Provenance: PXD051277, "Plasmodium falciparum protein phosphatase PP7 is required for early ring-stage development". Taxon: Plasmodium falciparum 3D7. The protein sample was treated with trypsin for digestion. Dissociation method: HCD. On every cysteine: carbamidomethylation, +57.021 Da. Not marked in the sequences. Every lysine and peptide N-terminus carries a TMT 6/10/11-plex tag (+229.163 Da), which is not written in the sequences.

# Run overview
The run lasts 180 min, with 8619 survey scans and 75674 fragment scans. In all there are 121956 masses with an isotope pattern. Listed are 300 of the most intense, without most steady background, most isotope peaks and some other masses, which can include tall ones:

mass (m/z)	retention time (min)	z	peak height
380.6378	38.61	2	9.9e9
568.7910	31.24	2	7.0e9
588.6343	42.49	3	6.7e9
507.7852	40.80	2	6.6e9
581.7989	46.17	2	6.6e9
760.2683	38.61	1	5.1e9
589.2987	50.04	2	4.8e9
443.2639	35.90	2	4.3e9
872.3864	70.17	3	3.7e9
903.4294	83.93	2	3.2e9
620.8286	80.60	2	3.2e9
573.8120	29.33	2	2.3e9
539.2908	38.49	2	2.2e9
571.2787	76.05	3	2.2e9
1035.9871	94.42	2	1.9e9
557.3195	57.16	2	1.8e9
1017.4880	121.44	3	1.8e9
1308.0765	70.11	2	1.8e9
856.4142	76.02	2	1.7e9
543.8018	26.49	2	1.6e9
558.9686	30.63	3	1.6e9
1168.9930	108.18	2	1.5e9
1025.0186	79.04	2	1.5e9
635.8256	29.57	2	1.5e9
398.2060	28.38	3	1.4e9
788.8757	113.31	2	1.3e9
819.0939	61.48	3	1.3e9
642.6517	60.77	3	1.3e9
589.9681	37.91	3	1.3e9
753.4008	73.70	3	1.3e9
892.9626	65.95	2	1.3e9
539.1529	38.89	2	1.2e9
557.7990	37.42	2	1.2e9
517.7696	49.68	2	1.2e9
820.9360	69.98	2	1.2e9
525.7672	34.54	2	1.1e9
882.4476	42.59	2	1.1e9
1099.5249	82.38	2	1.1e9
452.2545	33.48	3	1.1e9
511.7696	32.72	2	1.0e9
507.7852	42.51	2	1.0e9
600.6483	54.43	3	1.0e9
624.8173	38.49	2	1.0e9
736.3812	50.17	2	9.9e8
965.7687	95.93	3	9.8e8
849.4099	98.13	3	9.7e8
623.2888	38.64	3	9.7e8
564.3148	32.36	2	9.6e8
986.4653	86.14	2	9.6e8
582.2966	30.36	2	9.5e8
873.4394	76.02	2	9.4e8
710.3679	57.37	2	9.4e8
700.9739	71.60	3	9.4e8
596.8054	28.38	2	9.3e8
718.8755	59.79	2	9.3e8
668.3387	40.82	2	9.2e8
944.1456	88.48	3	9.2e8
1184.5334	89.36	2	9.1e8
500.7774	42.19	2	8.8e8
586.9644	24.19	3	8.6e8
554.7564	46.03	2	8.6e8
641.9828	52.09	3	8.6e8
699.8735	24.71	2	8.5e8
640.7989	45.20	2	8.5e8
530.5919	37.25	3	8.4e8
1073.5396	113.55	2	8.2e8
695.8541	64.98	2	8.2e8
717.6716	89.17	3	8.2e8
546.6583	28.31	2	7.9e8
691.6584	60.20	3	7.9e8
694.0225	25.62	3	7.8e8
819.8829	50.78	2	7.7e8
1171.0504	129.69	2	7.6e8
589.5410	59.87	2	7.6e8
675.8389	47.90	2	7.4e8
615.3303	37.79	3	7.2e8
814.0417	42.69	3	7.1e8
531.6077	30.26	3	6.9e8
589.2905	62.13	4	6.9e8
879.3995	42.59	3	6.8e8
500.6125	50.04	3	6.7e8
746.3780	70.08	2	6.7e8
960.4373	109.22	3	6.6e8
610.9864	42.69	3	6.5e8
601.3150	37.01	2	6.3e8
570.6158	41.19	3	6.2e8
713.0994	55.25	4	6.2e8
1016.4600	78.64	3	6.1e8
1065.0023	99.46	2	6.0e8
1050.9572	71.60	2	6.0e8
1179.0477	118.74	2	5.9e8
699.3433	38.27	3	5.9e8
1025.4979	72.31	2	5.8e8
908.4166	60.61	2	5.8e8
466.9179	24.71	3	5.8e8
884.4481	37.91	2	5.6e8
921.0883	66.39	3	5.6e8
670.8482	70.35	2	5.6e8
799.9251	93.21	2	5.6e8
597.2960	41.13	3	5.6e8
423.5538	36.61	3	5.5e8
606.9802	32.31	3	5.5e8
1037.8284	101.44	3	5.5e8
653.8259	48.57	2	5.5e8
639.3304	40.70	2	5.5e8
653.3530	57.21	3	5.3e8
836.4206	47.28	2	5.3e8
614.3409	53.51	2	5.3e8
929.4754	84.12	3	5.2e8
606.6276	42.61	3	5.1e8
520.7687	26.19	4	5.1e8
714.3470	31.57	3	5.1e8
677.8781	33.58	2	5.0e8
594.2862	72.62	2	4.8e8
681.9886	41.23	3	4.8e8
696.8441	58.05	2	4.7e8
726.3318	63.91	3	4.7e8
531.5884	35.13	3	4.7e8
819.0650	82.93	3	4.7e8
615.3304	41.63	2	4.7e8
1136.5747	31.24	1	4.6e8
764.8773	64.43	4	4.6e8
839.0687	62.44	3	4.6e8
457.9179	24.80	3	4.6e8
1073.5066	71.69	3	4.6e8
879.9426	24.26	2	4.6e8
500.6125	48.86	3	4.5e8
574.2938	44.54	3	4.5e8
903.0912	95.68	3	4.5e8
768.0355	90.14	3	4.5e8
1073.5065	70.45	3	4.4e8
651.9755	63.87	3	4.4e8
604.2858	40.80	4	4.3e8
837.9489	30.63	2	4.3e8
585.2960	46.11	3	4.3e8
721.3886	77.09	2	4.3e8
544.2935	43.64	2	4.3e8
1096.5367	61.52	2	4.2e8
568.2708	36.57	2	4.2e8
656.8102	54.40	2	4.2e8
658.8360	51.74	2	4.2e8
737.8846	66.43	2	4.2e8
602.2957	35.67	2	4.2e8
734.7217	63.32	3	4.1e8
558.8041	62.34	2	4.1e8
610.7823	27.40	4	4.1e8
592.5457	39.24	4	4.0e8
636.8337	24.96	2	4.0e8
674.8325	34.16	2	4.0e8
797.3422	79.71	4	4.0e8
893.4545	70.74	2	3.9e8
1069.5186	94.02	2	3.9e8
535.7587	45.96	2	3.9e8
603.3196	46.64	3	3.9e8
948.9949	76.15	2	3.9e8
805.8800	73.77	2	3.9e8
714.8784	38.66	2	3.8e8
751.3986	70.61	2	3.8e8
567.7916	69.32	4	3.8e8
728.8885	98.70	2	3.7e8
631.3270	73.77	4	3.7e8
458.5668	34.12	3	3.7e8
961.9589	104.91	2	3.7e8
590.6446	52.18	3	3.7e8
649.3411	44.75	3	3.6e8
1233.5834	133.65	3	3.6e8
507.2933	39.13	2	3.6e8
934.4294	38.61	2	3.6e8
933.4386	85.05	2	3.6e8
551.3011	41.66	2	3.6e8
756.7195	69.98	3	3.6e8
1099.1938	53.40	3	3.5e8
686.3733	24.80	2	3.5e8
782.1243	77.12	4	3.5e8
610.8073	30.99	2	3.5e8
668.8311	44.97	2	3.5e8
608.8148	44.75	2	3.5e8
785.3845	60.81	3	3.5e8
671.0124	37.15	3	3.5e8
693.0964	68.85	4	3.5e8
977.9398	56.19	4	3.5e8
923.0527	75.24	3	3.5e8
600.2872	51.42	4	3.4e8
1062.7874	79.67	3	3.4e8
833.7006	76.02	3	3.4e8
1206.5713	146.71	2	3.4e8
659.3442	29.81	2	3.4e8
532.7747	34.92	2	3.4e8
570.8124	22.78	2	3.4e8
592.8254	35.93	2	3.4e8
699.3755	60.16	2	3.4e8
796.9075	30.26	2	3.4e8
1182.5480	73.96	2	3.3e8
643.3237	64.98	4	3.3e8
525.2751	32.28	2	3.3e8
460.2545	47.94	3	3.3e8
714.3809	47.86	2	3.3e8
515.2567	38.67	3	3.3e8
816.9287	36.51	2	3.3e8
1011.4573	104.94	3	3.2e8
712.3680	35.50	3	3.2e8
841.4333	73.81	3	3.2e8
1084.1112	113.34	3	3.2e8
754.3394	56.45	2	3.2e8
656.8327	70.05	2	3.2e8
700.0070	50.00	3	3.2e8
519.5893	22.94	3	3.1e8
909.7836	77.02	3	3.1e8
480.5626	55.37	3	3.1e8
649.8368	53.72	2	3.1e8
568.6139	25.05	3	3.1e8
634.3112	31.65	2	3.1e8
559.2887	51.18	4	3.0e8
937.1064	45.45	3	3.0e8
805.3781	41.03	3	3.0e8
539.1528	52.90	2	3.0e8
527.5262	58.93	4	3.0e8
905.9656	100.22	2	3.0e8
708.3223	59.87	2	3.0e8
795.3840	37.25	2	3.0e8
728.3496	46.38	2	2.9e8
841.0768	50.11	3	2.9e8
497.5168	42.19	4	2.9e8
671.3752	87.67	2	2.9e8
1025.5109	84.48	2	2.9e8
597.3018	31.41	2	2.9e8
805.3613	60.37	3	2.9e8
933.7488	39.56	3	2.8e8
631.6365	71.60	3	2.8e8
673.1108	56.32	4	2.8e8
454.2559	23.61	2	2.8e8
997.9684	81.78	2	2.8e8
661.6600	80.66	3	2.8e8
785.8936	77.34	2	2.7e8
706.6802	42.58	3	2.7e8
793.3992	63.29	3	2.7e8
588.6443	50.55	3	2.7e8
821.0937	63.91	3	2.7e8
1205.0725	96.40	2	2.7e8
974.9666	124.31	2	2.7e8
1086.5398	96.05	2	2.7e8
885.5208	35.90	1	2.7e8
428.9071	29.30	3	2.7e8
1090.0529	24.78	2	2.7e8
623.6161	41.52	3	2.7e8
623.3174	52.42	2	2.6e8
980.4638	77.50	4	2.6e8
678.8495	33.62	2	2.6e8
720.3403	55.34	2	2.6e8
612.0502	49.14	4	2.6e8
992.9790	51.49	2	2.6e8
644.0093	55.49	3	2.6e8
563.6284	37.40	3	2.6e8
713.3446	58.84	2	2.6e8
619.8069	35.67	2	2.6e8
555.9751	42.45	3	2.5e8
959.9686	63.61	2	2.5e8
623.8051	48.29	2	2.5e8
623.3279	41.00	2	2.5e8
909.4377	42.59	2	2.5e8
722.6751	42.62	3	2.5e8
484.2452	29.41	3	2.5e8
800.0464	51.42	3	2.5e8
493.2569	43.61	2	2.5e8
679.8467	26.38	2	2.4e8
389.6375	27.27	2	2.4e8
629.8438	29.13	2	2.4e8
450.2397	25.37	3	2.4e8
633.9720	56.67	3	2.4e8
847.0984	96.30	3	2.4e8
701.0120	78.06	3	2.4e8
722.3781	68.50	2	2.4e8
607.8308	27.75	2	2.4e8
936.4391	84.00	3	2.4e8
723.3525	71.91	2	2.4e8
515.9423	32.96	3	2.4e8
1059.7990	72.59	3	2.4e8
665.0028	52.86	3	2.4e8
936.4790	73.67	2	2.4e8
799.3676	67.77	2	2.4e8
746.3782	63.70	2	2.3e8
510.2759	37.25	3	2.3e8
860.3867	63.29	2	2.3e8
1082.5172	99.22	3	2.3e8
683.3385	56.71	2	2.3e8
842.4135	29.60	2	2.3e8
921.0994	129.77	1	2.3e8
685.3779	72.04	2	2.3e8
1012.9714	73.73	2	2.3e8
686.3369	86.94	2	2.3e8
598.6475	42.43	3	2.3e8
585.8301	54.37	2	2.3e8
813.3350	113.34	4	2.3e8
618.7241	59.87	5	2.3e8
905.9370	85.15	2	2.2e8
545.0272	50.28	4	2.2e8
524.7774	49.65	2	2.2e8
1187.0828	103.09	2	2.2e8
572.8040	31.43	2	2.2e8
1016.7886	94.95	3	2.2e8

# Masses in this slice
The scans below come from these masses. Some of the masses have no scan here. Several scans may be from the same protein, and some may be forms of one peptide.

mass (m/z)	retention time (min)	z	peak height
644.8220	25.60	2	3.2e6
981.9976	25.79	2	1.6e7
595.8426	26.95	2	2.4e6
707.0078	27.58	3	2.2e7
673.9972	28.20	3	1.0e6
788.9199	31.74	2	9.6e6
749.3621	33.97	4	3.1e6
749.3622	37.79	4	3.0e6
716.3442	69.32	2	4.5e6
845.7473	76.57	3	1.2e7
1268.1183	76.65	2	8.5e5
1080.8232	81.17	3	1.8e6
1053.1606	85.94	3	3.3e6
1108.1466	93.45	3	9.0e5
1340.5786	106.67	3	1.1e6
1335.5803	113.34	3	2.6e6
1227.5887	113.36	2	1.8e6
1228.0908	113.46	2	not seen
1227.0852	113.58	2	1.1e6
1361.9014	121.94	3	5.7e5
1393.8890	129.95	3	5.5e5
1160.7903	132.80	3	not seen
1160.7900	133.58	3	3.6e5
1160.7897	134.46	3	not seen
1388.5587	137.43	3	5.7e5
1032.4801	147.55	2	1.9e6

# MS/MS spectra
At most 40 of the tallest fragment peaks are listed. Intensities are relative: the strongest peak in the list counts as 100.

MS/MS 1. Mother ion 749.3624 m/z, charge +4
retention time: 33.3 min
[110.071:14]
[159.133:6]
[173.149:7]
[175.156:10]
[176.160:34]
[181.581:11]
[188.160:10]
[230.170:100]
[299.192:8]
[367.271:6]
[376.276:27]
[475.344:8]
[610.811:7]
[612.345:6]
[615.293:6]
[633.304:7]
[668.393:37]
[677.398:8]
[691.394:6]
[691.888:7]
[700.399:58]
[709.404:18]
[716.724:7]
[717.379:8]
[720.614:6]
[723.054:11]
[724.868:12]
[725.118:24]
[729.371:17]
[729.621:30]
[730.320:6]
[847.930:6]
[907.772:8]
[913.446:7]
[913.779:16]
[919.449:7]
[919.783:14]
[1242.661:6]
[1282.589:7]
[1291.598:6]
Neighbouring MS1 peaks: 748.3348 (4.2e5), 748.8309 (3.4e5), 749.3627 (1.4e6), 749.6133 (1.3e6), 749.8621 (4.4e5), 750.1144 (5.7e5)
Match: S[Phospho]SNDDKDNNENCSNEKK
ID confidence: likely, 65%
Next best: SS[Phospho]NDDKDNNENCSNEKK (unlikely, 20%); other (unlikely, 15%)
Positional isomers that this scan does not fully resolve.
Identified fragments (first sequence): whole tag at 230.170; y(2)++ at 367.271; y(1) at 376.276; y(6)++ at 612.345; b(4)-H3PO4 at 615.293; y(12)+++ at 723.054; p-H3PO4++++ at 724.868; p-H3PO4++++ 13C at 725.118; b(5)-H3PO4 at 730.320; y(10)++ at 847.930

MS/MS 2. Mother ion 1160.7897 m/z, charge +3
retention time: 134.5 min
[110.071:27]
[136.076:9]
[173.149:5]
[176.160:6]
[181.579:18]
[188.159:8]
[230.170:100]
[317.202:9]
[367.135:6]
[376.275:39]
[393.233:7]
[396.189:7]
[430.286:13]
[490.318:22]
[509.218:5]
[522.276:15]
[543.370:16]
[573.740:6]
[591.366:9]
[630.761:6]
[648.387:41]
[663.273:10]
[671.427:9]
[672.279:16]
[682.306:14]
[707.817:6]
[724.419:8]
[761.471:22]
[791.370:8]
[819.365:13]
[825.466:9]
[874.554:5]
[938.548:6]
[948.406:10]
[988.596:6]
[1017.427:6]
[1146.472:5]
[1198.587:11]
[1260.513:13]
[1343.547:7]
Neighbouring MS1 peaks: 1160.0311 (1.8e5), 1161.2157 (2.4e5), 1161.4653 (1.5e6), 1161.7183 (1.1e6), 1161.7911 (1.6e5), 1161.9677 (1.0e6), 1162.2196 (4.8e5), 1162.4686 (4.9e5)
Match: YECHES[Phospho]ENT[Phospho]VS[Phospho]S[Phospho]NNYENIIGTNK
ID confidence: unlikely, 35%
Next best: YECHES[Phospho]ENTVS[Phospho]S[Phospho]NNY[Phospho]ENIIGTNK (unlikely, 30%); YECHES[Phospho]ENT[Phospho]VS[Phospho]SNNY[Phospho]ENIIGTNK (unlikely, 20%); YECHES[Phospho]ENT[Phospho]VSS[Phospho]NNY[Phospho]ENIIGTNK (unlikely, 15%)
Positional isomers that this scan does not fully resolve.
Identified fragments (first sequence): immonium H at 110.071; immonium Y at 136.076; whole tag at 230.170; y(1) at 376.275; b(1) at 393.233; y(2) at 490.318; b(6)-H3PO4++ at 509.218; b(2) at 522.276; b(7)-H3PO4++ at 573.740; y(3) at 591.366; b(8)-H3PO4++ at 630.761; y(4) at 648.387; b(3) at 682.306; y(5) at 761.471; a(4) at 791.370; b(4) at 819.365; y(6) at 874.554; b(5) at 948.406; y(7) at 988.596; b(6)-H3PO4 at 1017.427; b(7)-H3PO4 at 1146.472; b(8)-H3PO4 at 1260.513

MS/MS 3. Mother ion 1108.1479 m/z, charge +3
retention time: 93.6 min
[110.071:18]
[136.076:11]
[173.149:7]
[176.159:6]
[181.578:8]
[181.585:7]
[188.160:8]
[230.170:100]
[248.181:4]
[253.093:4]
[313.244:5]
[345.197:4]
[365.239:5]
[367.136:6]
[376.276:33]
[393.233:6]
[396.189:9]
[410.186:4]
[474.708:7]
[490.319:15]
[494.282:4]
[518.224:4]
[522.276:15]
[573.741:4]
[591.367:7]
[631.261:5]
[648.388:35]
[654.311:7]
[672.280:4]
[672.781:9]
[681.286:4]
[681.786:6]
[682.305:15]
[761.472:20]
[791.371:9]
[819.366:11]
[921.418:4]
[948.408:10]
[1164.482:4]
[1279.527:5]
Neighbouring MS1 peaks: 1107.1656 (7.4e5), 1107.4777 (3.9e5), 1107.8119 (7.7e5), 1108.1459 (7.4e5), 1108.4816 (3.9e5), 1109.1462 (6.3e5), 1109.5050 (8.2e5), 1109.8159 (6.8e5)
Match: YECHES[Phospho]ENTVS[Phospho]SNNYENIIGTNK as its M+2 isotope
ID confidence: unlikely, 15%
Next best: YECHES[Phospho]ENTVSS[Phospho]NNYENIIGTNK as its M+2 isotope (unlikely, 15%); YECHESENT[Phospho]VSS[Phospho]NNYENIIGTNK as its M+2 isotope (unlikely, 15%); YECHESENT[Phospho]VS[Phospho]SNNYENIIGTNK as its M+2 isotope (unlikely, 15%); other (possible, 40%)
Positional isomers that this scan does not fully resolve.
Identified fragments (first sequence): immonium H at 110.071; immonium Y at 136.076; whole tag at 230.170; a(1) at 365.239; y(1) at 376.276; b(1) at 393.233; b(4)++ at 410.186; b(5)++ at 474.708; y(2) at 490.319; a(2) at 494.282; b(2) at 522.276; b(7)-H3PO4++ at 573.741; y(3) at 591.367; y(4) at 648.388; a(3) at 654.311; b(9)-H3PO4++ at 681.286; b(9)-H3PO4++ 13C at 681.786; b(3) at 682.305; y(5) at 761.472; a(4) at 791.371; b(4) at 819.366; b(5) at 948.408

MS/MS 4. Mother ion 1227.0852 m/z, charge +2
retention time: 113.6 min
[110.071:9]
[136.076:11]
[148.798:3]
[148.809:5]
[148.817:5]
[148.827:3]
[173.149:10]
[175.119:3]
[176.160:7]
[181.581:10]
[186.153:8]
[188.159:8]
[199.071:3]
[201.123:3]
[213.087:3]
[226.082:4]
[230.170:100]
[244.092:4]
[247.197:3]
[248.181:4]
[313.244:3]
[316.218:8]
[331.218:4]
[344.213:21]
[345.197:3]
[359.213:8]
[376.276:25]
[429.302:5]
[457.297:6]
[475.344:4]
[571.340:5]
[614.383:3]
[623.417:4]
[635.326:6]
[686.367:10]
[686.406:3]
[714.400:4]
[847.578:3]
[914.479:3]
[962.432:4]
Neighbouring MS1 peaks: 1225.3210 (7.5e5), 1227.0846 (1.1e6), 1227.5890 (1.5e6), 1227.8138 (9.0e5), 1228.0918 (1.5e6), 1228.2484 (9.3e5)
Match: NLNDLDDQSYT[Phospho]NEFVK
ID confidence: unlikely, 30%
Next best: NLNDLDDQS[Phospho]YTNEFVK (unlikely, 30%); NLNDLDDQSY[Phospho]TNEFVK (unlikely, 25%)
Positional isomers that this scan does not fully resolve.
Identified fragments (first sequence): immonium Y at 136.076; whole tag at 230.170; a(1) at 316.218; b(1) at 344.213; y(1) at 376.276; a(2) at 429.302; b(2) at 457.297; y(2) at 475.344; b(3) at 571.340; b(4) at 686.367; b(6) at 914.479

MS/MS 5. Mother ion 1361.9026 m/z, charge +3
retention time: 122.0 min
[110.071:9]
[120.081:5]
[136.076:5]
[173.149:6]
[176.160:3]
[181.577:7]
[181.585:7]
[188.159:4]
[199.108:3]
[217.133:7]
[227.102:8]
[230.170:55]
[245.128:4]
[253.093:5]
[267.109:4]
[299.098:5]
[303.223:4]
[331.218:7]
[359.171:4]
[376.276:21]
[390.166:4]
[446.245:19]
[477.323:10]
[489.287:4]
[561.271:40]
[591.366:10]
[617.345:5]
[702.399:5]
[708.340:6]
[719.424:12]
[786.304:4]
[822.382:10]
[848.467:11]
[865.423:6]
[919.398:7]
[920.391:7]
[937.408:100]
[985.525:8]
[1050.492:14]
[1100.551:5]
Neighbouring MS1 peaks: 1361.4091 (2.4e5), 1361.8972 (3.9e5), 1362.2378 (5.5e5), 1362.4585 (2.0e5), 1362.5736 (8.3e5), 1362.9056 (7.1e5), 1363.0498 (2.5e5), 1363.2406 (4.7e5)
Match: TDDFNDIPFNSDNEYIS[Phospho]S[Phospho]PEYMDHEQNTK
ID confidence: unlikely, 25%
Next best: TDDFNDIPFNS[Phospho]DNEYISS[Phospho]PEYMDHEQNTK (unlikely, 20%); TDDFNDIPFNSDNEY[Phospho]ISS[Phospho]PEYMDHEQNTK (unlikely, 10%); TDDFNDIPFNS[Phospho]DNEYIS[Phospho]SPEYMDHEQNTK (unlikely, 10%); other (unlikely, 35%)
Positional isomers that this scan does not fully resolve.
Identified fragments (first sequence): immonium H at 110.071; immonium F at 120.081; immonium Y at 136.076; internal PE-CO at 199.108; internal PF-CO at 217.133; internal PE at 227.102; whole tag at 230.170; internal PF at 245.128; internal DH at 253.093; internal HE at 267.109; a(1) at 303.223; b(1) at 331.218; internal PFN at 359.171; y(1) at 376.276; internal PEY at 390.166; b(2) at 446.245; y(2) at 477.323; b(3) at 561.271; y(3) at 591.366; y(4)-NH3 at 702.399; b(4) at 708.340; y(4) at 719.424; b(5) at 822.382; y(5) at 848.467; b(6)-H2O at 919.398; b(6)-NH3 at 920.391; b(6) at 937.408; y(6) at 985.525; b(7) at 1050.492; y(7) at 1100.551

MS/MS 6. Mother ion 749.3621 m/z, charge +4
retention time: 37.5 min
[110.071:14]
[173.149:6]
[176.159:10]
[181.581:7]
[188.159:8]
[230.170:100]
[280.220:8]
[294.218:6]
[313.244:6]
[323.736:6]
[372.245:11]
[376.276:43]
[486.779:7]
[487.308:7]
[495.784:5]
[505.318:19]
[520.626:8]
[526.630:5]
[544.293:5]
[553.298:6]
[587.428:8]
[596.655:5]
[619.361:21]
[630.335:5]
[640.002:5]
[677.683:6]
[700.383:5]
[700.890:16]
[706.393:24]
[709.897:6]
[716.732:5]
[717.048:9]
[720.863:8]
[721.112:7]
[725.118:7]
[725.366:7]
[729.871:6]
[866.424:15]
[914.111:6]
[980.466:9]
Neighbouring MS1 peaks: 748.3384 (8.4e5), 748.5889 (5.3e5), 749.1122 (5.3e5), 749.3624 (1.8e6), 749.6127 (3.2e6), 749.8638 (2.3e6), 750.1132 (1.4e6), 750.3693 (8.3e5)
Match: KSS[Phospho]NDDKDNNENCSNEK
ID confidence: likely, 65%
Next best: KS[Phospho]SNDDKDNNENCSNEK (unlikely, 30%)
Positional isomers that this scan does not fully resolve.
Identified fragments (first sequence): whole tag at 230.170; b(1)++ at 294.218; b(3)-H3PO4++ at 372.245; y(1) at 376.276; b(5)-H3PO4++ at 486.779; y(2)-H2O at 487.308; y(2) at 505.318; b(6)-H3PO4++ at 544.293; b(1) at 587.428; y(3) at 619.361; y(4) at 706.393; y(5) at 866.424; y(6) at 980.466

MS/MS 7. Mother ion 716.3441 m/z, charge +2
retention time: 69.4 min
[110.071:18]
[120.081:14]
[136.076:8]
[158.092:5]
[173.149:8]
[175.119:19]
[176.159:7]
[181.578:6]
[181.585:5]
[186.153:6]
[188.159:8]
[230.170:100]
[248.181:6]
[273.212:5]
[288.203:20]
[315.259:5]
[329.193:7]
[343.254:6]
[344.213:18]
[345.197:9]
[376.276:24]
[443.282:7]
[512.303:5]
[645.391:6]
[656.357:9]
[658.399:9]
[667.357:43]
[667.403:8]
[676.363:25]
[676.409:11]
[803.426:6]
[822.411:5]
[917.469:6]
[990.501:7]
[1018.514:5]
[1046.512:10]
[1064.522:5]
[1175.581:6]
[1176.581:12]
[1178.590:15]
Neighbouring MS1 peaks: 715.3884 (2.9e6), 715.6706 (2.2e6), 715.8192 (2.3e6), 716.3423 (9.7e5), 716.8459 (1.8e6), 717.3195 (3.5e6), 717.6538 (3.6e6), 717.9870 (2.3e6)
Match: NVS[Phospho]SGFNEIR
ID confidence: confident, 98%
Next best: none found
Identified fragments: immonium F at 120.081; y(1)-NH3 at 158.092; y(1) at 175.119; whole tag at 230.170; y(2) at 288.203; b(1) at 344.213; b(2) at 443.282; b(3)-H3PO4 at 512.303; b(5)-H3PO4 at 656.357; p-H3PO4++ at 667.357; b(6)-H3PO4 at 803.426; y(7) at 822.411; b(7)-H3PO4 at 917.469; y(9)-H3PO4 at 990.501; b(8)-H3PO4 at 1046.512

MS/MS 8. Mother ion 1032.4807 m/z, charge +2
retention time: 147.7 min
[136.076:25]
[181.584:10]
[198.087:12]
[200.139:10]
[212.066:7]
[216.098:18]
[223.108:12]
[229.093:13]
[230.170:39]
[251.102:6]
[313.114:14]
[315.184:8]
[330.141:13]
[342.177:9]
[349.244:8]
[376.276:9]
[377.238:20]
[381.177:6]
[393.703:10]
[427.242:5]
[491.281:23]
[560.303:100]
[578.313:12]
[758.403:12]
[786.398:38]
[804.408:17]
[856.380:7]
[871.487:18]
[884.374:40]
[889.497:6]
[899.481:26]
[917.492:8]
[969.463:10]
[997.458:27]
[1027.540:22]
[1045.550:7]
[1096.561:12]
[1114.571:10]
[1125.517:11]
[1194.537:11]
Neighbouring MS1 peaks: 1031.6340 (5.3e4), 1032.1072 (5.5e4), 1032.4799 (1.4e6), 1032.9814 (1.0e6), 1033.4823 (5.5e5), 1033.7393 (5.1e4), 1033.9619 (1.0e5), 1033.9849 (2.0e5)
Match: FNS[Phospho]PEIQSYTNNILD
ID confidence: confident, 99%
Next best: none found
Identified fragments: immonium Y at 136.076; internal QS-H2O at 198.087; internal QS at 216.098; internal SY-CO at 223.108; internal NN at 229.093; whole tag at 230.170; internal SY at 251.102; internal TNN at 330.141; internal NNI at 342.177; a(1) at 349.244; b(1) at 377.238; b(2) at 491.281; b(3)-H3PO4 at 560.303; b(5)-H3PO4 at 786.398; a(5) at 856.380; b(5) at 884.374; b(6)-H3PO4 at 899.481; a(6) at 969.463; b(6) at 997.458; b(7)-H3PO4 at 1027.540; b(8)-H3PO4 at 1114.571; b(7) at 1125.517; b(8)-H2O at 1194.537

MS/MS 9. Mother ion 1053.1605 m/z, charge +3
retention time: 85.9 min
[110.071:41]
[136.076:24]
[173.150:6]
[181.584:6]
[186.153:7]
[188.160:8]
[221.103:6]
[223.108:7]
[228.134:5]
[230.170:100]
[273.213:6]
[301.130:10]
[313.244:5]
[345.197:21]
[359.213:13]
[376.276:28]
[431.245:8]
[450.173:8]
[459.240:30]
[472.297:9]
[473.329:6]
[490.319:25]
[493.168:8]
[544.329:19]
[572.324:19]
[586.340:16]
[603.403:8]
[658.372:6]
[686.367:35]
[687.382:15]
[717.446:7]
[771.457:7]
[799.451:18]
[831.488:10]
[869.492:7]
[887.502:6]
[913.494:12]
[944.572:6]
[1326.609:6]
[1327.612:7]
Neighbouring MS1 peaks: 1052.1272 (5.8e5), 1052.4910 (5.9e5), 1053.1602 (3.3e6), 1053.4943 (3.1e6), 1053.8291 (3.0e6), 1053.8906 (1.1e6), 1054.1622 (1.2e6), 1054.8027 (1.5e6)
Match: DNINLNS[Phospho]DDNIYHM[Oxidation]NDINNINK
ID confidence: probable, 85%
Next best: DNINLNSDDNIY[Phospho]HM[Oxidation]NDINNINK (unlikely, 10%)
Positional isomers that this scan does not fully resolve.
Identified fragments (first sequence): immonium H at 110.071; immonium Y at 136.076; internal NI at 228.134; whole tag at 230.170; internal YH at 301.130; b(1) at 345.197; y(1) at 376.276; a(2) at 431.245; b(2) at 459.240; y(2) at 490.319; a(3) at 544.329; b(3) at 572.324; y(3) at 603.403; a(4) at 658.372; b(4) at 686.367; y(4) at 717.446; a(5) at 771.457; b(5) at 799.451; y(5) at 831.488; b(6) at 913.494; y(6) at 944.572; b(10)-H3PO4 at 1326.609; b(10)-H3PO4 13C at 1327.612

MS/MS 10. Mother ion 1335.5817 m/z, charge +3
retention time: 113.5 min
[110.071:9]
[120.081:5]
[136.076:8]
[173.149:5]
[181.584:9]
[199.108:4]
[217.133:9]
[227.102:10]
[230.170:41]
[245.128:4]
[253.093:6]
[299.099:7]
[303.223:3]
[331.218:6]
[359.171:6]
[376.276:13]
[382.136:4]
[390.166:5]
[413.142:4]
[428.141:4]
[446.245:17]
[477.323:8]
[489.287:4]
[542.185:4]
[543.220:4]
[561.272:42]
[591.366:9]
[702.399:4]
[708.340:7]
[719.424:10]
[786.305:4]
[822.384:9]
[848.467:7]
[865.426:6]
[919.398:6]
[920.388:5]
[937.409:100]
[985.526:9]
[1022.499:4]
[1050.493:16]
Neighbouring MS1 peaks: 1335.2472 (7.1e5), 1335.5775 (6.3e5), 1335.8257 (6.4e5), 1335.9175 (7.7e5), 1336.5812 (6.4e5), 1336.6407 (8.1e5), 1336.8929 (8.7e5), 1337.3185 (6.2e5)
Match: TDDFNDIPFNSDNEYISS[Phospho]PEYMDHEQNTK as its M+1 isotope
ID confidence: possible, 40%
Next best: TDDFNDIPFNSDNEYIS[Phospho]SPEYMDHEQNTK as its M+1 isotope (unlikely, 15%); TDDFNDIPFNS[Phospho]DNEYISSPEYMDHEQNTK as its M+1 isotope (unlikely, 15%); TDDFNDIPFNSDNEYISSPEY[Phospho]MDHEQNTK as its M+1 isotope (unlikely, 10%); other (unlikely, 20%)
Positional isomers that this scan does not fully resolve.
Identified fragments (first sequence): immonium H at 110.071; immonium F at 120.081; immonium Y at 136.076; internal PE-CO at 199.108; internal PF-CO at 217.133; internal PE at 227.102; whole tag at 230.170; internal PF at 245.128; internal DH at 253.093; a(1) at 303.223; b(1) at 331.218; internal PFN at 359.171; y(1) at 376.276; internal DHE at 382.136; internal PEY at 390.166; b(2) at 446.245; y(2) at 477.323; b(3) at 561.272; y(3) at 591.366; y(4)-NH3 at 702.399; b(4) at 708.340; y(4) at 719.424; b(5) at 822.384; y(5) at 848.467; b(6)-H2O at 919.398; b(6)-NH3 at 920.388; b(6) at 937.409; y(6) at 985.526; a(7) at 1022.499; b(7) at 1050.493

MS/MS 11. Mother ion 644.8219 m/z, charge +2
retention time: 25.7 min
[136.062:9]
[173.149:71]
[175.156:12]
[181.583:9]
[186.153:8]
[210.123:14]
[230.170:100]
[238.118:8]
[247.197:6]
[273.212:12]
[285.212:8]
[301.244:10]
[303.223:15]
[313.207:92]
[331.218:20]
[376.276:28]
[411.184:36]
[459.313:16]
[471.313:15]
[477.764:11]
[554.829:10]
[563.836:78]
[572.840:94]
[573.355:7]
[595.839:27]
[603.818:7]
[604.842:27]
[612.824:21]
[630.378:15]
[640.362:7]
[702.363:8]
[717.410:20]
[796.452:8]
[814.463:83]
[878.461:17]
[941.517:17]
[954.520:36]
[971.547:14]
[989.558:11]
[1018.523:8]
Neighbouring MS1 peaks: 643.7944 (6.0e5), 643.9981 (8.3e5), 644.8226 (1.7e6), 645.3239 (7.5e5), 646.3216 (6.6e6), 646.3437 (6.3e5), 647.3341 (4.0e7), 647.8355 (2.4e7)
Match: T[Phospho]PSGNM[Oxidation]K
ID confidence: probable, 90%
Next best: none found
Identified fragments: whole tag at 230.170; y(1) at 376.276; b(1) at 411.184; y(2)-CH4SO at 459.313; y(3)-CH4SO at 573.355; p-H3PO4++ at 595.839; p-CH4SO++ at 612.824; y(4)-CH4SO at 630.378; y(5)-CH4SO at 717.410; y(6)-CH4SO at 814.463; y(6) at 878.461

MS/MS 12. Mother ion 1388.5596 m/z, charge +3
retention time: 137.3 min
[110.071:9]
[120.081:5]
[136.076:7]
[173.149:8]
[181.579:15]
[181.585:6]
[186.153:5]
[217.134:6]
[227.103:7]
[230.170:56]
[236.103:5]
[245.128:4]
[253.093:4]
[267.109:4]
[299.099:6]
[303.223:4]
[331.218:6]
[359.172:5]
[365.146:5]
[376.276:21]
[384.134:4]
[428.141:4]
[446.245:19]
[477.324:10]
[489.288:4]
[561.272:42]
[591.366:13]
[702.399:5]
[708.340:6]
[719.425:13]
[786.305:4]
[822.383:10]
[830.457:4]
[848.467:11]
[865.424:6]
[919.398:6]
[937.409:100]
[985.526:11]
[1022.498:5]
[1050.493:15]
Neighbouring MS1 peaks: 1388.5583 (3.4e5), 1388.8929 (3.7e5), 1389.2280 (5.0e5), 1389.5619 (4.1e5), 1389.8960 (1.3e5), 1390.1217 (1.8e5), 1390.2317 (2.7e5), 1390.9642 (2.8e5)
Match: TDDFNDIPFNS[Phospho]DNEYIS[Phospho]S[Phospho]PEYMDHEQNTK
ID confidence: unlikely, 20%
Next best: TDDFNDIPFNSDNEYIS[Phospho]S[Phospho]PEY[Phospho]MDHEQNTK (unlikely, 15%); TDDFNDIPFNS[Phospho]DNEYISS[Phospho]PEY[Phospho]MDHEQNTK (unlikely, 10%); TDDFNDIPFNSDNEY[Phospho]IS[Phospho]S[Phospho]PEYMDHEQNTK (unlikely, 10%); other (possible, 45%)
Positional isomers that this scan does not fully resolve.
Identified fragments (first sequence): immonium H at 110.071; immonium F at 120.081; immonium Y at 136.076; internal PF-CO at 217.134; internal PE at 227.103; whole tag at 230.170; internal PF at 245.128; internal DH at 253.093; internal HE at 267.109; a(1) at 303.223; b(1) at 331.218; internal PFN at 359.172; y(1) at 376.276; internal MDH at 384.134; b(2) at 446.245; y(2) at 477.324; b(3) at 561.272; y(3) at 591.366; y(4)-NH3 at 702.399; b(4) at 708.340; y(4) at 719.425; b(5) at 822.383; y(5)-H2O at 830.457; y(5) at 848.467; b(6)-H2O at 919.398; b(6) at 937.409; y(6) at 985.526; a(7) at 1022.498; b(7) at 1050.493

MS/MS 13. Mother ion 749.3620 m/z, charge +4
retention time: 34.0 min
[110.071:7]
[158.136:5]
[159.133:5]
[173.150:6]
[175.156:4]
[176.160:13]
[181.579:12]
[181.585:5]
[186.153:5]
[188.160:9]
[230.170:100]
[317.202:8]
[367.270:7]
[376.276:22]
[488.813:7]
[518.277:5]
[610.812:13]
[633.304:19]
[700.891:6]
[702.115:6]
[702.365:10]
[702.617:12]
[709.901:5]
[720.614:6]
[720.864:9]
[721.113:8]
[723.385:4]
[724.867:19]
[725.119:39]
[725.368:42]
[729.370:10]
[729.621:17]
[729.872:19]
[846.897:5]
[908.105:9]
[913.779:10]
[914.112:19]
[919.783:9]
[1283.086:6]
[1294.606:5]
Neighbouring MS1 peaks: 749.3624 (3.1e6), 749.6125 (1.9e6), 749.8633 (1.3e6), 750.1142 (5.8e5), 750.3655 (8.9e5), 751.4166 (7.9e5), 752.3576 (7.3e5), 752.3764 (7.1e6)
Match: SSNDDKDNNENCS[Phospho]NEKK
ID confidence: confident, 99%
Next best: none found
Identified fragments: whole tag at 230.170; b(1) at 317.202; y(2)++ at 367.270; y(1) at 376.276; y(4)++ at 488.813; b(3) at 518.277; b(7)++ at 610.812; b(4) at 633.304

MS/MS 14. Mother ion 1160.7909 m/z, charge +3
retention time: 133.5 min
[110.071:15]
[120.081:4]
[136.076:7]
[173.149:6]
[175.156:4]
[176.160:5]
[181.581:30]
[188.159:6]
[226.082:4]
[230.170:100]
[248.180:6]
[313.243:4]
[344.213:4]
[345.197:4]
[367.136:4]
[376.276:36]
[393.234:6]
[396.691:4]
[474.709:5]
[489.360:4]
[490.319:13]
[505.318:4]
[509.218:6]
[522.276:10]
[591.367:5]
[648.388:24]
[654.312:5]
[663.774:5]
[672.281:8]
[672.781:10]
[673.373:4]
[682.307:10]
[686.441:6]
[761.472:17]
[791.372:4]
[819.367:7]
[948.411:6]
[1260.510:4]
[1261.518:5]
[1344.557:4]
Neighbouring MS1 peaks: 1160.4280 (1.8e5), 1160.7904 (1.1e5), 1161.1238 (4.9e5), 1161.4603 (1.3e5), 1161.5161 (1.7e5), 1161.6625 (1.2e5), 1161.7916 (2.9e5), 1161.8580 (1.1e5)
Match: YECHES[Phospho]ENT[Phospho]VS[Phospho]S[Phospho]NNYENIIGTNK
ID confidence: unlikely, 30%
Next best: YECHES[Phospho]ENTVS[Phospho]S[Phospho]NNY[Phospho]ENIIGTNK (unlikely, 25%); YECHES[Phospho]ENT[Phospho]VS[Phospho]SNNY[Phospho]ENIIGTNK (unlikely, 20%); YECHES[Phospho]ENT[Phospho]VSS[Phospho]NNY[Phospho]ENIIGTNK (unlikely, 20%)
Positional isomers that this scan does not fully resolve.
Identified fragments (first sequence): immonium H at 110.071; immonium Y at 136.076; whole tag at 230.170; y(1) at 376.276; b(1) at 393.234; b(5)++ at 474.709; y(2) at 490.319; b(6)-H3PO4++ at 509.218; b(2) at 522.276; y(3) at 591.367; y(4) at 648.388; a(3) at 654.312; b(3) at 682.307; y(5) at 761.472; a(4) at 791.372; b(4) at 819.367; b(5) at 948.411; b(8)-H3PO4 at 1260.510; b(8)-H3PO4 13C at 1261.518

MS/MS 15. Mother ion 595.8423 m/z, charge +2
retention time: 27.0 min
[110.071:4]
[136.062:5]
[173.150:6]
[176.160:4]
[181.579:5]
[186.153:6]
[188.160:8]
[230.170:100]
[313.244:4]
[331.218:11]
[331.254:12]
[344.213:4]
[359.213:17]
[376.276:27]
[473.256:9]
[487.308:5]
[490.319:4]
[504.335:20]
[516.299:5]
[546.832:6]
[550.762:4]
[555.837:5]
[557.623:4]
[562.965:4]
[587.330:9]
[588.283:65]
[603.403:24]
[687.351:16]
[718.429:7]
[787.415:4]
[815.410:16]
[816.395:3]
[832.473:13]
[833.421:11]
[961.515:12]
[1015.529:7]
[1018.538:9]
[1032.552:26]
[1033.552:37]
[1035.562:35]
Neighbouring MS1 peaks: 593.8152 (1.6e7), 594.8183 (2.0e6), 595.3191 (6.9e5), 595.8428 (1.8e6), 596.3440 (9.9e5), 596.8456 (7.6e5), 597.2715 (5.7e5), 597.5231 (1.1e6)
Match: GGEDVQK
ID confidence: unlikely, 35%
Next best: GGEVDQK (unlikely, 10%); other (possible, 55%)
These differ by one swap of neighbours.
Identified fragments (first sequence): whole tag at 230.170; b(2) at 344.213; y(1) at 376.276; b(3) at 473.256; y(2)-NH3 at 487.308; y(2) at 504.335; p-NH3++ at 587.330; b(4) at 588.283; y(3) at 603.403; b(5) at 687.351; y(4) at 718.429; a(6) at 787.415; b(6) at 815.410

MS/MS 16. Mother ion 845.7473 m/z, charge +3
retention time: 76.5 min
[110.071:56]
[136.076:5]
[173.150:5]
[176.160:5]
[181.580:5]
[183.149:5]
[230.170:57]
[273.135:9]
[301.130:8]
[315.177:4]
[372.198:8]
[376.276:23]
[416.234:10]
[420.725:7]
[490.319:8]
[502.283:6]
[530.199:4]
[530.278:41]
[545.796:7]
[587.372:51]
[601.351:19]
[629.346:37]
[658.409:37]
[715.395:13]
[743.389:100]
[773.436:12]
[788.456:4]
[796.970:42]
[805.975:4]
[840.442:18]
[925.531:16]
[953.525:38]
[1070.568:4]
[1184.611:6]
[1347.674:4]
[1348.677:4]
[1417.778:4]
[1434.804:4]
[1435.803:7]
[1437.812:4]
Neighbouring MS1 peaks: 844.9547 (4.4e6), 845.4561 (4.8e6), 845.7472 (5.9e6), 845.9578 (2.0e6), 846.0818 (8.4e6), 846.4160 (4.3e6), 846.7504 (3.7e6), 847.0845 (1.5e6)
Match: GENVNPLHYNDS[Phospho]IDAPNK
ID confidence: confident, 98%
Next best: none found
Identified fragments: immonium H at 110.071; immonium Y at 136.076; whole tag at 230.170; internal HY-CO at 273.135; internal HY at 301.130; y(1) at 376.276; b(2) at 416.234; y(2) at 490.319; a(3) at 502.283; internal HYND at 530.199; b(3) at 530.278; b(8)++ at 545.796; y(3) at 587.372; a(4) at 601.351; b(4) at 629.346; y(4) at 658.409; a(5) at 715.395; b(5) at 743.389; y(5) at 773.436; b(6) at 840.442; a(7) at 925.531; b(7) at 953.525; y(8)-H3PO4 at 1070.568; y(9)-H3PO4 at 1184.611; y(10)-H3PO4 at 1347.674; y(10)-H3PO4 13C at 1348.677

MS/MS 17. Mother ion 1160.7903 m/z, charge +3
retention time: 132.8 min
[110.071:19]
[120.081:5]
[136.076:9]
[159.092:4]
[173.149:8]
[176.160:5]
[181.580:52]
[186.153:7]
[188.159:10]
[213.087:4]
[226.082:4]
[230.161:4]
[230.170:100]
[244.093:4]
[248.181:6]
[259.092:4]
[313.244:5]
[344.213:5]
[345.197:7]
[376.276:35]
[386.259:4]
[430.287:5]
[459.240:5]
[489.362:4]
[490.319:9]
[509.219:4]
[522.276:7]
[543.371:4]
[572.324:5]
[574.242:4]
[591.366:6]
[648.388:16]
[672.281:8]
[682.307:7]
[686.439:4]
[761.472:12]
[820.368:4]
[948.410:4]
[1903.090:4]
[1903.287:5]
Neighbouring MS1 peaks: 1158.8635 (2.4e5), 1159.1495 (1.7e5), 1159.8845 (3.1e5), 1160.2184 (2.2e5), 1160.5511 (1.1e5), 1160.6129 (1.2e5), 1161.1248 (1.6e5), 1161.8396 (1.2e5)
Match: YECHES[Phospho]ENT[Phospho]VS[Phospho]S[Phospho]NNYENIIGTNK
ID confidence: unlikely, 25%
Next best: YECHES[Phospho]ENTVS[Phospho]S[Phospho]NNY[Phospho]ENIIGTNK (unlikely, 25%); YECHES[Phospho]ENT[Phospho]VS[Phospho]SNNY[Phospho]ENIIGTNK (unlikely, 20%); YECHES[Phospho]ENT[Phospho]VSS[Phospho]NNY[Phospho]ENIIGTNK (unlikely, 20%); other (unlikely, 10%)
Positional isomers that this scan does not fully resolve.
Identified fragments (first sequence): immonium H at 110.071; immonium Y at 136.076; whole tag at 230.170; y(1) at 376.276; y(2) at 490.319; b(6)-H3PO4++ at 509.219; b(2) at 522.276; y(3) at 591.366; y(4) at 648.388; b(3) at 682.307; y(5) at 761.472; b(5) at 948.410

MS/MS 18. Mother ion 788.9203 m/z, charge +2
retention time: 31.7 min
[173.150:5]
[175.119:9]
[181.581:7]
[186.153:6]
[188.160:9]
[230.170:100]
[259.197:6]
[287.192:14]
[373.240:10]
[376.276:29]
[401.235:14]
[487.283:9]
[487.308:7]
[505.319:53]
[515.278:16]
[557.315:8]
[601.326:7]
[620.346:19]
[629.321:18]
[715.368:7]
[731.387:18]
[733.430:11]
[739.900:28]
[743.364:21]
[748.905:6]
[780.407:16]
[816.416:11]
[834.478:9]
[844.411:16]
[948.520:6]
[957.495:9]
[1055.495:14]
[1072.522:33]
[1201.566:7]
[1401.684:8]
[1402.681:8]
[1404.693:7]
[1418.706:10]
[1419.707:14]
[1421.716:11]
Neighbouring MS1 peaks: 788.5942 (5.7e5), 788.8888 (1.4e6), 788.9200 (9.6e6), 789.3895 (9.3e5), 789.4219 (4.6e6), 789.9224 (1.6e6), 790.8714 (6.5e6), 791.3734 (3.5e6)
Match: GNNNNTLDEK
ID confidence: confident, 99%
Next best: none found
Identified fragments: whole tag at 230.170; a(1) at 259.197; b(1) at 287.192; a(2) at 373.240; y(1) at 376.276; b(2) at 401.235; a(3) at 487.283; y(2)-H2O at 487.308; y(2) at 505.319; b(3) at 515.278; a(4) at 601.326; y(3) at 620.346; b(4) at 629.321; a(5) at 715.368; y(4) at 733.430; b(5) at 743.364; p-NH3++ at 780.407; a(6) at 816.416; y(5) at 834.478; b(6) at 844.411; y(6) at 948.520; b(7) at 957.495; b(8)-NH3 at 1055.495; b(8) at 1072.522; b(9) at 1201.566

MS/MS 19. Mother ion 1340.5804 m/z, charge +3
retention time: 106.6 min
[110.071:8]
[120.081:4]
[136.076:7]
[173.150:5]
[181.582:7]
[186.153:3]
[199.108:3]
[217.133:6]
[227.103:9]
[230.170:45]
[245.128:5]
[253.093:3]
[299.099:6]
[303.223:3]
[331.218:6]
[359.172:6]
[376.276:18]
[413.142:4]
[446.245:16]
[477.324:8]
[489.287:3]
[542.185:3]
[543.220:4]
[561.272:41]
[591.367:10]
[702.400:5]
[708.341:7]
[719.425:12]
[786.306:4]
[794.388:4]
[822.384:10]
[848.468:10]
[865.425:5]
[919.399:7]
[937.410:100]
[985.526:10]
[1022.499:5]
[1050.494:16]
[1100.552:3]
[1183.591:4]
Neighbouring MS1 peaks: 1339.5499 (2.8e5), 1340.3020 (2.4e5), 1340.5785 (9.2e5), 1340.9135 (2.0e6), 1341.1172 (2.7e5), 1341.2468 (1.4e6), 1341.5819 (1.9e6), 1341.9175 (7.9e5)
Match: TDDFNDIPFNSDNEYISS[Phospho]PEYM[Oxidation]DHEQNTK
ID confidence: possible, 50%
Next best: TDDFNDIPFNSDNEYIS[Phospho]SPEYM[Oxidation]DHEQNTK (unlikely, 20%); TDDFNDIPFNS[Phospho]DNEYISSPEYM[Oxidation]DHEQNTK (unlikely, 20%); TDDFNDIPFNSDNEY[Phospho]ISSPEYM[Oxidation]DHEQNTK (unlikely, 5%)
Positional isomers that this scan does not fully resolve.
Identified fragments (first sequence): immonium H at 110.071; immonium F at 120.081; immonium Y at 136.076; internal PE-CO at 199.108; internal PF-CO at 217.133; internal PE at 227.103; whole tag at 230.170; internal PF at 245.128; internal DH at 253.093; a(1) at 303.223; b(1) at 331.218; internal PFN at 359.172; y(1) at 376.276; b(2) at 446.245; y(2) at 477.324; b(3) at 561.272; y(3) at 591.367; y(4)-NH3 at 702.400; b(4) at 708.341; y(4) at 719.425; a(5) at 794.388; b(5) at 822.384; y(5) at 848.468; b(6)-H2O at 919.399; b(6) at 937.410; y(6) at 985.526; a(7) at 1022.499; b(7) at 1050.494; y(7) at 1100.552; y(8)-CH4SO at 1183.591

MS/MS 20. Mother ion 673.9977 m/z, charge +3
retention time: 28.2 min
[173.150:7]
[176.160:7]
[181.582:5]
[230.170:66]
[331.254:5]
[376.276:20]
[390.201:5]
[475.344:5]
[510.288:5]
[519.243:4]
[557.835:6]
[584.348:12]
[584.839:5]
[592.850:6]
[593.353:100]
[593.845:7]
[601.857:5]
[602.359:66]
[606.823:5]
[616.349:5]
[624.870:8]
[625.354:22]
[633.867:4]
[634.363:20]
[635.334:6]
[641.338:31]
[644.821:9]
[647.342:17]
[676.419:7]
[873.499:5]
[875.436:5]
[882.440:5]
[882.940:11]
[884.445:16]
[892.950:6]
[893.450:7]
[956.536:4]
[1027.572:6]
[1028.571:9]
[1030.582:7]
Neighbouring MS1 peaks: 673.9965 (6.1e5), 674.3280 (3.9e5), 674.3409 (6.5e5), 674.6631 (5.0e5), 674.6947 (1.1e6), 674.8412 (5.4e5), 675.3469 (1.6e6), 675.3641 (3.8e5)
Match: CENKNS[Phospho]DSGNK
ID confidence: probable, 90%
Next best: none found
Identified fragments: whole tag at 230.170; y(1) at 376.276; b(1) at 390.201; b(2) at 519.243; y(4)-H2O at 616.349; y(4) at 634.363; p-H3PO4+++ at 641.338; b(7)-H3PO4++ at 644.821

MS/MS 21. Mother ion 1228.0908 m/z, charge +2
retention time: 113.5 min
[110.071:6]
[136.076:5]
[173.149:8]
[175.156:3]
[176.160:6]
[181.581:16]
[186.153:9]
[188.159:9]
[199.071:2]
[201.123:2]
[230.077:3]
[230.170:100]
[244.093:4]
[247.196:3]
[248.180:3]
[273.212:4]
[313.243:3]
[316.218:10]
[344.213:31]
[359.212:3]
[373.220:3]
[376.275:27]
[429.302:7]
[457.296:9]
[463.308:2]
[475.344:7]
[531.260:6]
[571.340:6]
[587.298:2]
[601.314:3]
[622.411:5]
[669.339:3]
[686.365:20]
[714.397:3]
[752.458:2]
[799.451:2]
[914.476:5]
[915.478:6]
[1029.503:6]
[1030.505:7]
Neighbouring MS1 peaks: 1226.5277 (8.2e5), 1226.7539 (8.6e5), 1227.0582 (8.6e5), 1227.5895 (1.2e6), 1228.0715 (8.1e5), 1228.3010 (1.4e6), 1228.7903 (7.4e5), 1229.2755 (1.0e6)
Match: NLNDLDDQS[Phospho]YTNEFVK as its M+2 isotope
ID confidence: possible, 40%
Next best: NLNDLDDQSY[Phospho]TNEFVK as its M+2 isotope (unlikely, 30%); NLNDLDDQSYT[Phospho]NEFVK as its M+2 isotope (unlikely, 30%)
Positional isomers that this scan does not fully resolve.
Identified fragments (first sequence): immonium Y at 136.076; whole tag at 230.170; a(1) at 316.218; b(1) at 344.213; y(1) at 376.275; a(2) at 429.302; b(2) at 457.296; y(2) at 475.344; b(3) at 571.340; y(3) at 622.411; b(4)-NH3 at 669.339; b(4) at 686.365; b(5) at 799.451; b(6) at 914.476; b(6) 13C at 915.478; b(7) at 1029.503; b(7) 13C at 1030.505

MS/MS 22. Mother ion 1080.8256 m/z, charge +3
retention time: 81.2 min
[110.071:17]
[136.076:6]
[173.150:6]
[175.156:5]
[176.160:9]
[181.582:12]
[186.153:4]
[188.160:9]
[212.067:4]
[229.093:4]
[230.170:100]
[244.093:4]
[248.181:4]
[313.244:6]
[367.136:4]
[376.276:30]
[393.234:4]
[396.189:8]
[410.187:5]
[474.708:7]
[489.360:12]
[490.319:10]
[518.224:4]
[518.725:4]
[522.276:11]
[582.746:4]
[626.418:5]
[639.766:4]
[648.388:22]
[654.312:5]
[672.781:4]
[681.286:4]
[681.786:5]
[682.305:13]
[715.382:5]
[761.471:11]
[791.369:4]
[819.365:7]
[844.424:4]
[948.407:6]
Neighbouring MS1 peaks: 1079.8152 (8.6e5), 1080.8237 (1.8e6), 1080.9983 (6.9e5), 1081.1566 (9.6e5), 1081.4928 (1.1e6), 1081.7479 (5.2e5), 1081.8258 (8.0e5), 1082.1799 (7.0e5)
Match: YECHESENT[Phospho]VSSNNYENIIGTNK
ID confidence: likely, 70%
Next best: YECHESENTVSSNNY[Phospho]ENIIGTNK (unlikely, 10%); YECHESENTVSS[Phospho]NNYENIIGTNK (unlikely, 10%); YECHESENTVS[Phospho]SNNYENIIGTNK (unlikely, 10%)
Positional isomers that this scan does not fully resolve.
Identified fragments (first sequence): immonium H at 110.071; immonium Y at 136.076; internal NN at 229.093; whole tag at 230.170; internal EN at 244.093; y(1) at 376.276; b(1) at 393.234; b(4)++ at 410.187; b(5)++ at 474.708; y(2) at 490.319; b(6)++ at 518.224; b(6)++ 13C at 518.725; b(2) at 522.276; b(7)++ at 582.746; b(8)++ at 639.766; y(4) at 648.388; a(3) at 654.312; b(9)-H3PO4++ at 681.286; b(9)-H3PO4++ 13C at 681.786; b(3) at 682.305; y(5) at 761.471; a(4) at 791.369; b(4) at 819.365; b(5) at 948.407

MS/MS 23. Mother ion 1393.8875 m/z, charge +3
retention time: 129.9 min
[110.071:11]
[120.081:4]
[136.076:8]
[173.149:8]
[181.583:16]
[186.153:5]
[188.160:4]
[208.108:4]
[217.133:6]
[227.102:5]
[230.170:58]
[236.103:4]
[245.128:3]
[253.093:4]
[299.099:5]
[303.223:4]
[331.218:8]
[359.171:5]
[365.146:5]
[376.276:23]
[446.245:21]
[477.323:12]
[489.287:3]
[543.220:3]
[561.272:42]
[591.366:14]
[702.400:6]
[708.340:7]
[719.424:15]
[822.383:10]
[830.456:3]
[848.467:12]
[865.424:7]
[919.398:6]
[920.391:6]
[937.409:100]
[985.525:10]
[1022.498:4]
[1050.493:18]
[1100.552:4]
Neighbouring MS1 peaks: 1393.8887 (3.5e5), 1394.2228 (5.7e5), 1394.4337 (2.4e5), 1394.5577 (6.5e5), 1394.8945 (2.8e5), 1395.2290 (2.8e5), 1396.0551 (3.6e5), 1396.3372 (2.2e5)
Match: TDDFNDIPFNS[Phospho]DNEYIS[Phospho]S[Phospho]PEYM[Oxidation]DHEQNTK
ID confidence: unlikely, 30%
Next best: TDDFNDIPFNSDNEY[Phospho]IS[Phospho]S[Phospho]PEYM[Oxidation]DHEQNTK (unlikely, 15%); TDDFNDIPFNS[Phospho]DNEY[Phospho]ISS[Phospho]PEYM[Oxidation]DHEQNTK (unlikely, 15%); TDDFNDIPFNSDNEYIS[Phospho]S[Phospho]PEY[Phospho]M[Oxidation]DHEQNTK (unlikely, 10%); other (unlikely, 30%)
Positional isomers that this scan does not fully resolve.
Identified fragments (first sequence): immonium H at 110.071; immonium F at 120.081; immonium Y at 136.076; internal PF-CO at 217.133; internal PE at 227.102; whole tag at 230.170; internal PF at 245.128; internal DH at 253.093; a(1) at 303.223; b(1) at 331.218; internal PFN at 359.171; y(1) at 376.276; b(2) at 446.245; y(2) at 477.323; b(3) at 561.272; y(3) at 591.366; y(4)-NH3 at 702.400; b(4) at 708.340; y(4) at 719.424; b(5) at 822.383; y(5)-H2O at 830.456; y(5) at 848.467; b(6)-H2O at 919.398; b(6)-NH3 at 920.391; b(6) at 937.409; y(6) at 985.525; a(7) at 1022.498; b(7) at 1050.493; y(7) at 1100.552

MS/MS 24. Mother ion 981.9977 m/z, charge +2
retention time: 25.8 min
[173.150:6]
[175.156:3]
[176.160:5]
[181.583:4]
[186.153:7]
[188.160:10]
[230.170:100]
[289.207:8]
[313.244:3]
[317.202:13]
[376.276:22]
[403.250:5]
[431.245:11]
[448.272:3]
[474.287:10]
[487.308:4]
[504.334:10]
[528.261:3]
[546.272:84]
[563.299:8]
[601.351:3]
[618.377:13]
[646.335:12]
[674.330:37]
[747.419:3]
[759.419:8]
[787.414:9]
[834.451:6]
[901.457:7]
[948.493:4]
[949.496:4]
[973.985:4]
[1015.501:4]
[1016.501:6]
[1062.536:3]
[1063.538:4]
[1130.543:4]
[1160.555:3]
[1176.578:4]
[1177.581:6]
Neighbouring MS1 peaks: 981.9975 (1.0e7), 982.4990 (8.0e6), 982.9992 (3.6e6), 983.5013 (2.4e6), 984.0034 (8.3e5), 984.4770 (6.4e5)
Match: SNDQINNNSENQK
ID confidence: confident, 99%
Next best: none found
Identified fragments: whole tag at 230.170; a(1) at 289.207; b(1) at 317.202; y(1) at 376.276; a(2) at 403.250; b(2) at 431.245; y(2)-NH3 at 487.308; y(2) at 504.334; b(3)-H2O at 528.261; b(3) at 546.272; y(3)-NH3 at 601.351; y(3) at 618.377; a(4) at 646.335; b(4) at 674.330; y(4) at 747.419; a(5) at 759.419; b(5) at 787.414; y(5) at 834.451; b(6) at 901.457; y(6) at 948.493; y(6) 13C at 949.496; b(7) at 1015.501; y(7) at 1062.536; y(8) at 1176.578

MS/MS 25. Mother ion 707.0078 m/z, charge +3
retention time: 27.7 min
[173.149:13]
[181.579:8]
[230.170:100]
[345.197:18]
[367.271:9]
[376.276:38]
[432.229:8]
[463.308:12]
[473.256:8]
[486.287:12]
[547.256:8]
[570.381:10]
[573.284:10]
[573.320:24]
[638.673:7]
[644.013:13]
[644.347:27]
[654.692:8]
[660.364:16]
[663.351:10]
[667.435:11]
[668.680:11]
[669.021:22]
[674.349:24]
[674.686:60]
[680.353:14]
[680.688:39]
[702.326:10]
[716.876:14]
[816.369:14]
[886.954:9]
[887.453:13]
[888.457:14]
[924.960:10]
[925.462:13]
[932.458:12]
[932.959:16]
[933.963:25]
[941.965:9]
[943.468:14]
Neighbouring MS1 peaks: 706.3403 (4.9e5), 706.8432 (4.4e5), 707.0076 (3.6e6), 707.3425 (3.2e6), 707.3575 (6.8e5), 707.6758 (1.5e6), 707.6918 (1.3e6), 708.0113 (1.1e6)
Match: DNNENCS[Phospho]NEKK
ID confidence: confident, 99%
Next best: none found
Identified fragments: whole tag at 230.170; b(1) at 345.197; y(2)++ at 367.271; y(1) at 376.276; b(3) at 573.284; y(7)-H3PO4++ at 660.364; p-H3PO4+++ at 674.349; b(4) at 702.326; b(5) at 816.369

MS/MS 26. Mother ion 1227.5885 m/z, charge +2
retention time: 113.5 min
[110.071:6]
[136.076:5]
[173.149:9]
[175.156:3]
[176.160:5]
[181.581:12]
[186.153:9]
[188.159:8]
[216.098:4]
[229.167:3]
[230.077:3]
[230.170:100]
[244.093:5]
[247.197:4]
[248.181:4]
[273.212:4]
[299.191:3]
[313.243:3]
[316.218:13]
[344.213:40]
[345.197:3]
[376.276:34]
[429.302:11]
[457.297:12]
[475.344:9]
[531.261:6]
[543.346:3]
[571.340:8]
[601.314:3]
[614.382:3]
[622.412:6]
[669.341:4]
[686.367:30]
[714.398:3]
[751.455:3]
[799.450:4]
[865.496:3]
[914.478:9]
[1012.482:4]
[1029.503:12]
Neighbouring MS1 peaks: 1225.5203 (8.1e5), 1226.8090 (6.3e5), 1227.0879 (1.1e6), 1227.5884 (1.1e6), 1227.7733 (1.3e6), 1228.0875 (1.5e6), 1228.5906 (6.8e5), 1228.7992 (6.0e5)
Match: NLNDLDDQS[Phospho]YTNEFVK as its M+1 isotope
ID confidence: possible, 50%
Next best: NLNDLDDQSY[Phospho]TNEFVK as its M+1 isotope (unlikely, 30%); NLNDLDDQSYT[Phospho]NEFVK as its M+1 isotope (unlikely, 20%)
Positional isomers that this scan does not fully resolve.
Identified fragments (first sequence): immonium Y at 136.076; internal TN at 216.098; internal ND at 230.077; whole tag at 230.170; internal DQ at 244.093; a(1) at 316.218; b(1) at 344.213; y(1) at 376.276; a(2) at 429.302; b(2) at 457.297; y(2) at 475.344; a(3) at 543.346; b(3) at 571.340; y(3) at 622.412; b(4)-NH3 at 669.341; b(4) at 686.367; y(4) at 751.455; b(5) at 799.450; y(5) at 865.496; b(6) at 914.478; b(7)-NH3 at 1012.482; b(7) at 1029.503

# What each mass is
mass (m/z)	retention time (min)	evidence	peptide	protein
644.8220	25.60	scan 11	T[Phospho]PSGNM[Oxidation]K	Uncharacterized protein (Q8IDQ8)
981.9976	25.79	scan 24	SNDQINNNSENQK	N-acetyltransferase, GNAT family, putative (Q8IL96)
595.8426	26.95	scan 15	GGEDVQK (only a guess)	-
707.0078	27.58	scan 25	DNNENCS[Phospho]NEKK	N-acetyltransferase, GNAT family, putative (Q8IL96)
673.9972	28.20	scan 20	CENKNS[Phospho]DSGNK	Tubby domain-containing protein, putative (Q8IM33)
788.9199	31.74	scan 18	GNNNNTLDEK	N-acetyltransferase, GNAT family, putative (Q8IL96)
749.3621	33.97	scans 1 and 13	SSNDDKDNNENCS[Phospho]NEKK	N-acetyltransferase, GNAT family, putative (Q8IL96)
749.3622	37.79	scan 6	KSS[Phospho]NDDKDNNENCSNEK (site uncertain)	N-acetyltransferase, GNAT family, putative (Q8IL96)
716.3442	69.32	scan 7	NVS[Phospho]SGFNEIR	N-acetyltransferase, GNAT family, putative (Q8IL96)
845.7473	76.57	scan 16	GENVNPLHYNDS[Phospho]IDAPNK	Tubby domain-containing protein, putative (Q8IM33)
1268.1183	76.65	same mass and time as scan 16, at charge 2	GENVNPLHYNDS[Phospho]IDAPNK	Tubby domain-containing protein, putative (Q8IM33)
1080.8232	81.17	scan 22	YECHESENT[Phospho]VSSNNYENIIGTNK (site uncertain)	Tubby domain-containing protein, putative (Q8IM33)
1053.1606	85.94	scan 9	DNINLNS[Phospho]DDNIYHM[Oxidation]NDINNINK (site uncertain)	Tubby domain-containing protein, putative (Q8IM33)
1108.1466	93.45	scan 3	YECHES[Phospho]ENTVS[Phospho]SNNYENIIGTNK as its M+2 isotope (only a guess)	Tubby domain-containing protein, putative (Q8IM33), if the peptide is right
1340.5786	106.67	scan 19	TDDFNDIPFNSDNEYISS[Phospho]PEYM[Oxidation]DHEQNTK (site uncertain)	Uncharacterized protein (Q8IDQ8)
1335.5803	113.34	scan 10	TDDFNDIPFNSDNEYISS[Phospho]PEYMDHEQNTK as its M+1 isotope (site uncertain)	Uncharacterized protein (Q8IDQ8)
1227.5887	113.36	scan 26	NLNDLDDQS[Phospho]YTNEFVK as its M+1 isotope (site uncertain)	Uncharacterized protein (Q8IDQ8)
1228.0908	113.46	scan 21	NLNDLDDQS[Phospho]YTNEFVK as its M+2 isotope (site uncertain)	Uncharacterized protein (Q8IDQ8)
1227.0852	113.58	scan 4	NLNDLDDQSYT[Phospho]NEFVK (site uncertain)	Uncharacterized protein (Q8IDQ8)
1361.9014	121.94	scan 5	TDDFNDIPFNSDNEYIS[Phospho]S[Phospho]PEYMDHEQNTK (only a guess)	Uncharacterized protein (Q8IDQ8), if the peptide is right
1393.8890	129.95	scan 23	TDDFNDIPFNS[Phospho]DNEYIS[Phospho]S[Phospho]PEYM[Oxidation]DHEQNTK (only a guess)	Uncharacterized protein (Q8IDQ8), if the peptide is right
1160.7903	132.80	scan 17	YECHES[Phospho]ENT[Phospho]VS[Phospho]S[Phospho]NNYENIIGTNK (site uncertain)	Tubby domain-containing protein, putative (Q8IM33)
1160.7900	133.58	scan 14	YECHES[Phospho]ENT[Phospho]VS[Phospho]S[Phospho]NNYENIIGTNK (site uncertain)	Tubby domain-containing protein, putative (Q8IM33)
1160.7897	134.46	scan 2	YECHES[Phospho]ENT[Phospho]VS[Phospho]S[Phospho]NNYENIIGTNK (site uncertain)	Tubby domain-containing protein, putative (Q8IM33)
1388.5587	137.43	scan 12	TDDFNDIPFNS[Phospho]DNEYIS[Phospho]S[Phospho]PEYMDHEQNTK (only a guess)	Uncharacterized protein (Q8IDQ8), if the peptide is right
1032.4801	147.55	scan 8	FNS[Phospho]PEIQSYTNNILD	N-acetyltransferase, GNAT family, putative (Q8IL96)

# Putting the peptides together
- Scans 1, 6, 7, 8, 13, 18, 24 and 25: 7 peptides of N-acetyltransferase, GNAT family, putative (PF3D7_1437000, Q8IL96). These scans cover residues 177-186, 288-300, 358-375, 396-405 and 530-544 of its 544 residues.
- Scans 2, 9, 14, 16, 17, 20 and 22: 4 peptides of Tubby domain-containing protein, putative (PF3D7_1406100, Q8IM33). These scans cover residues 420-441, 541-563, 717-734 and 1265-1275 of its 1361 residues. Scan 3 may belong here too.
- Scans 4, 10, 11, 19, 21 and 26: 3 peptides of Uncharacterized protein (PF3D7_1343100, Q8IDQ8). These scans cover residues 36-51, 123-129 and 250-278 of its 315 residues. Scans 5, 12 and 23 may belong here too.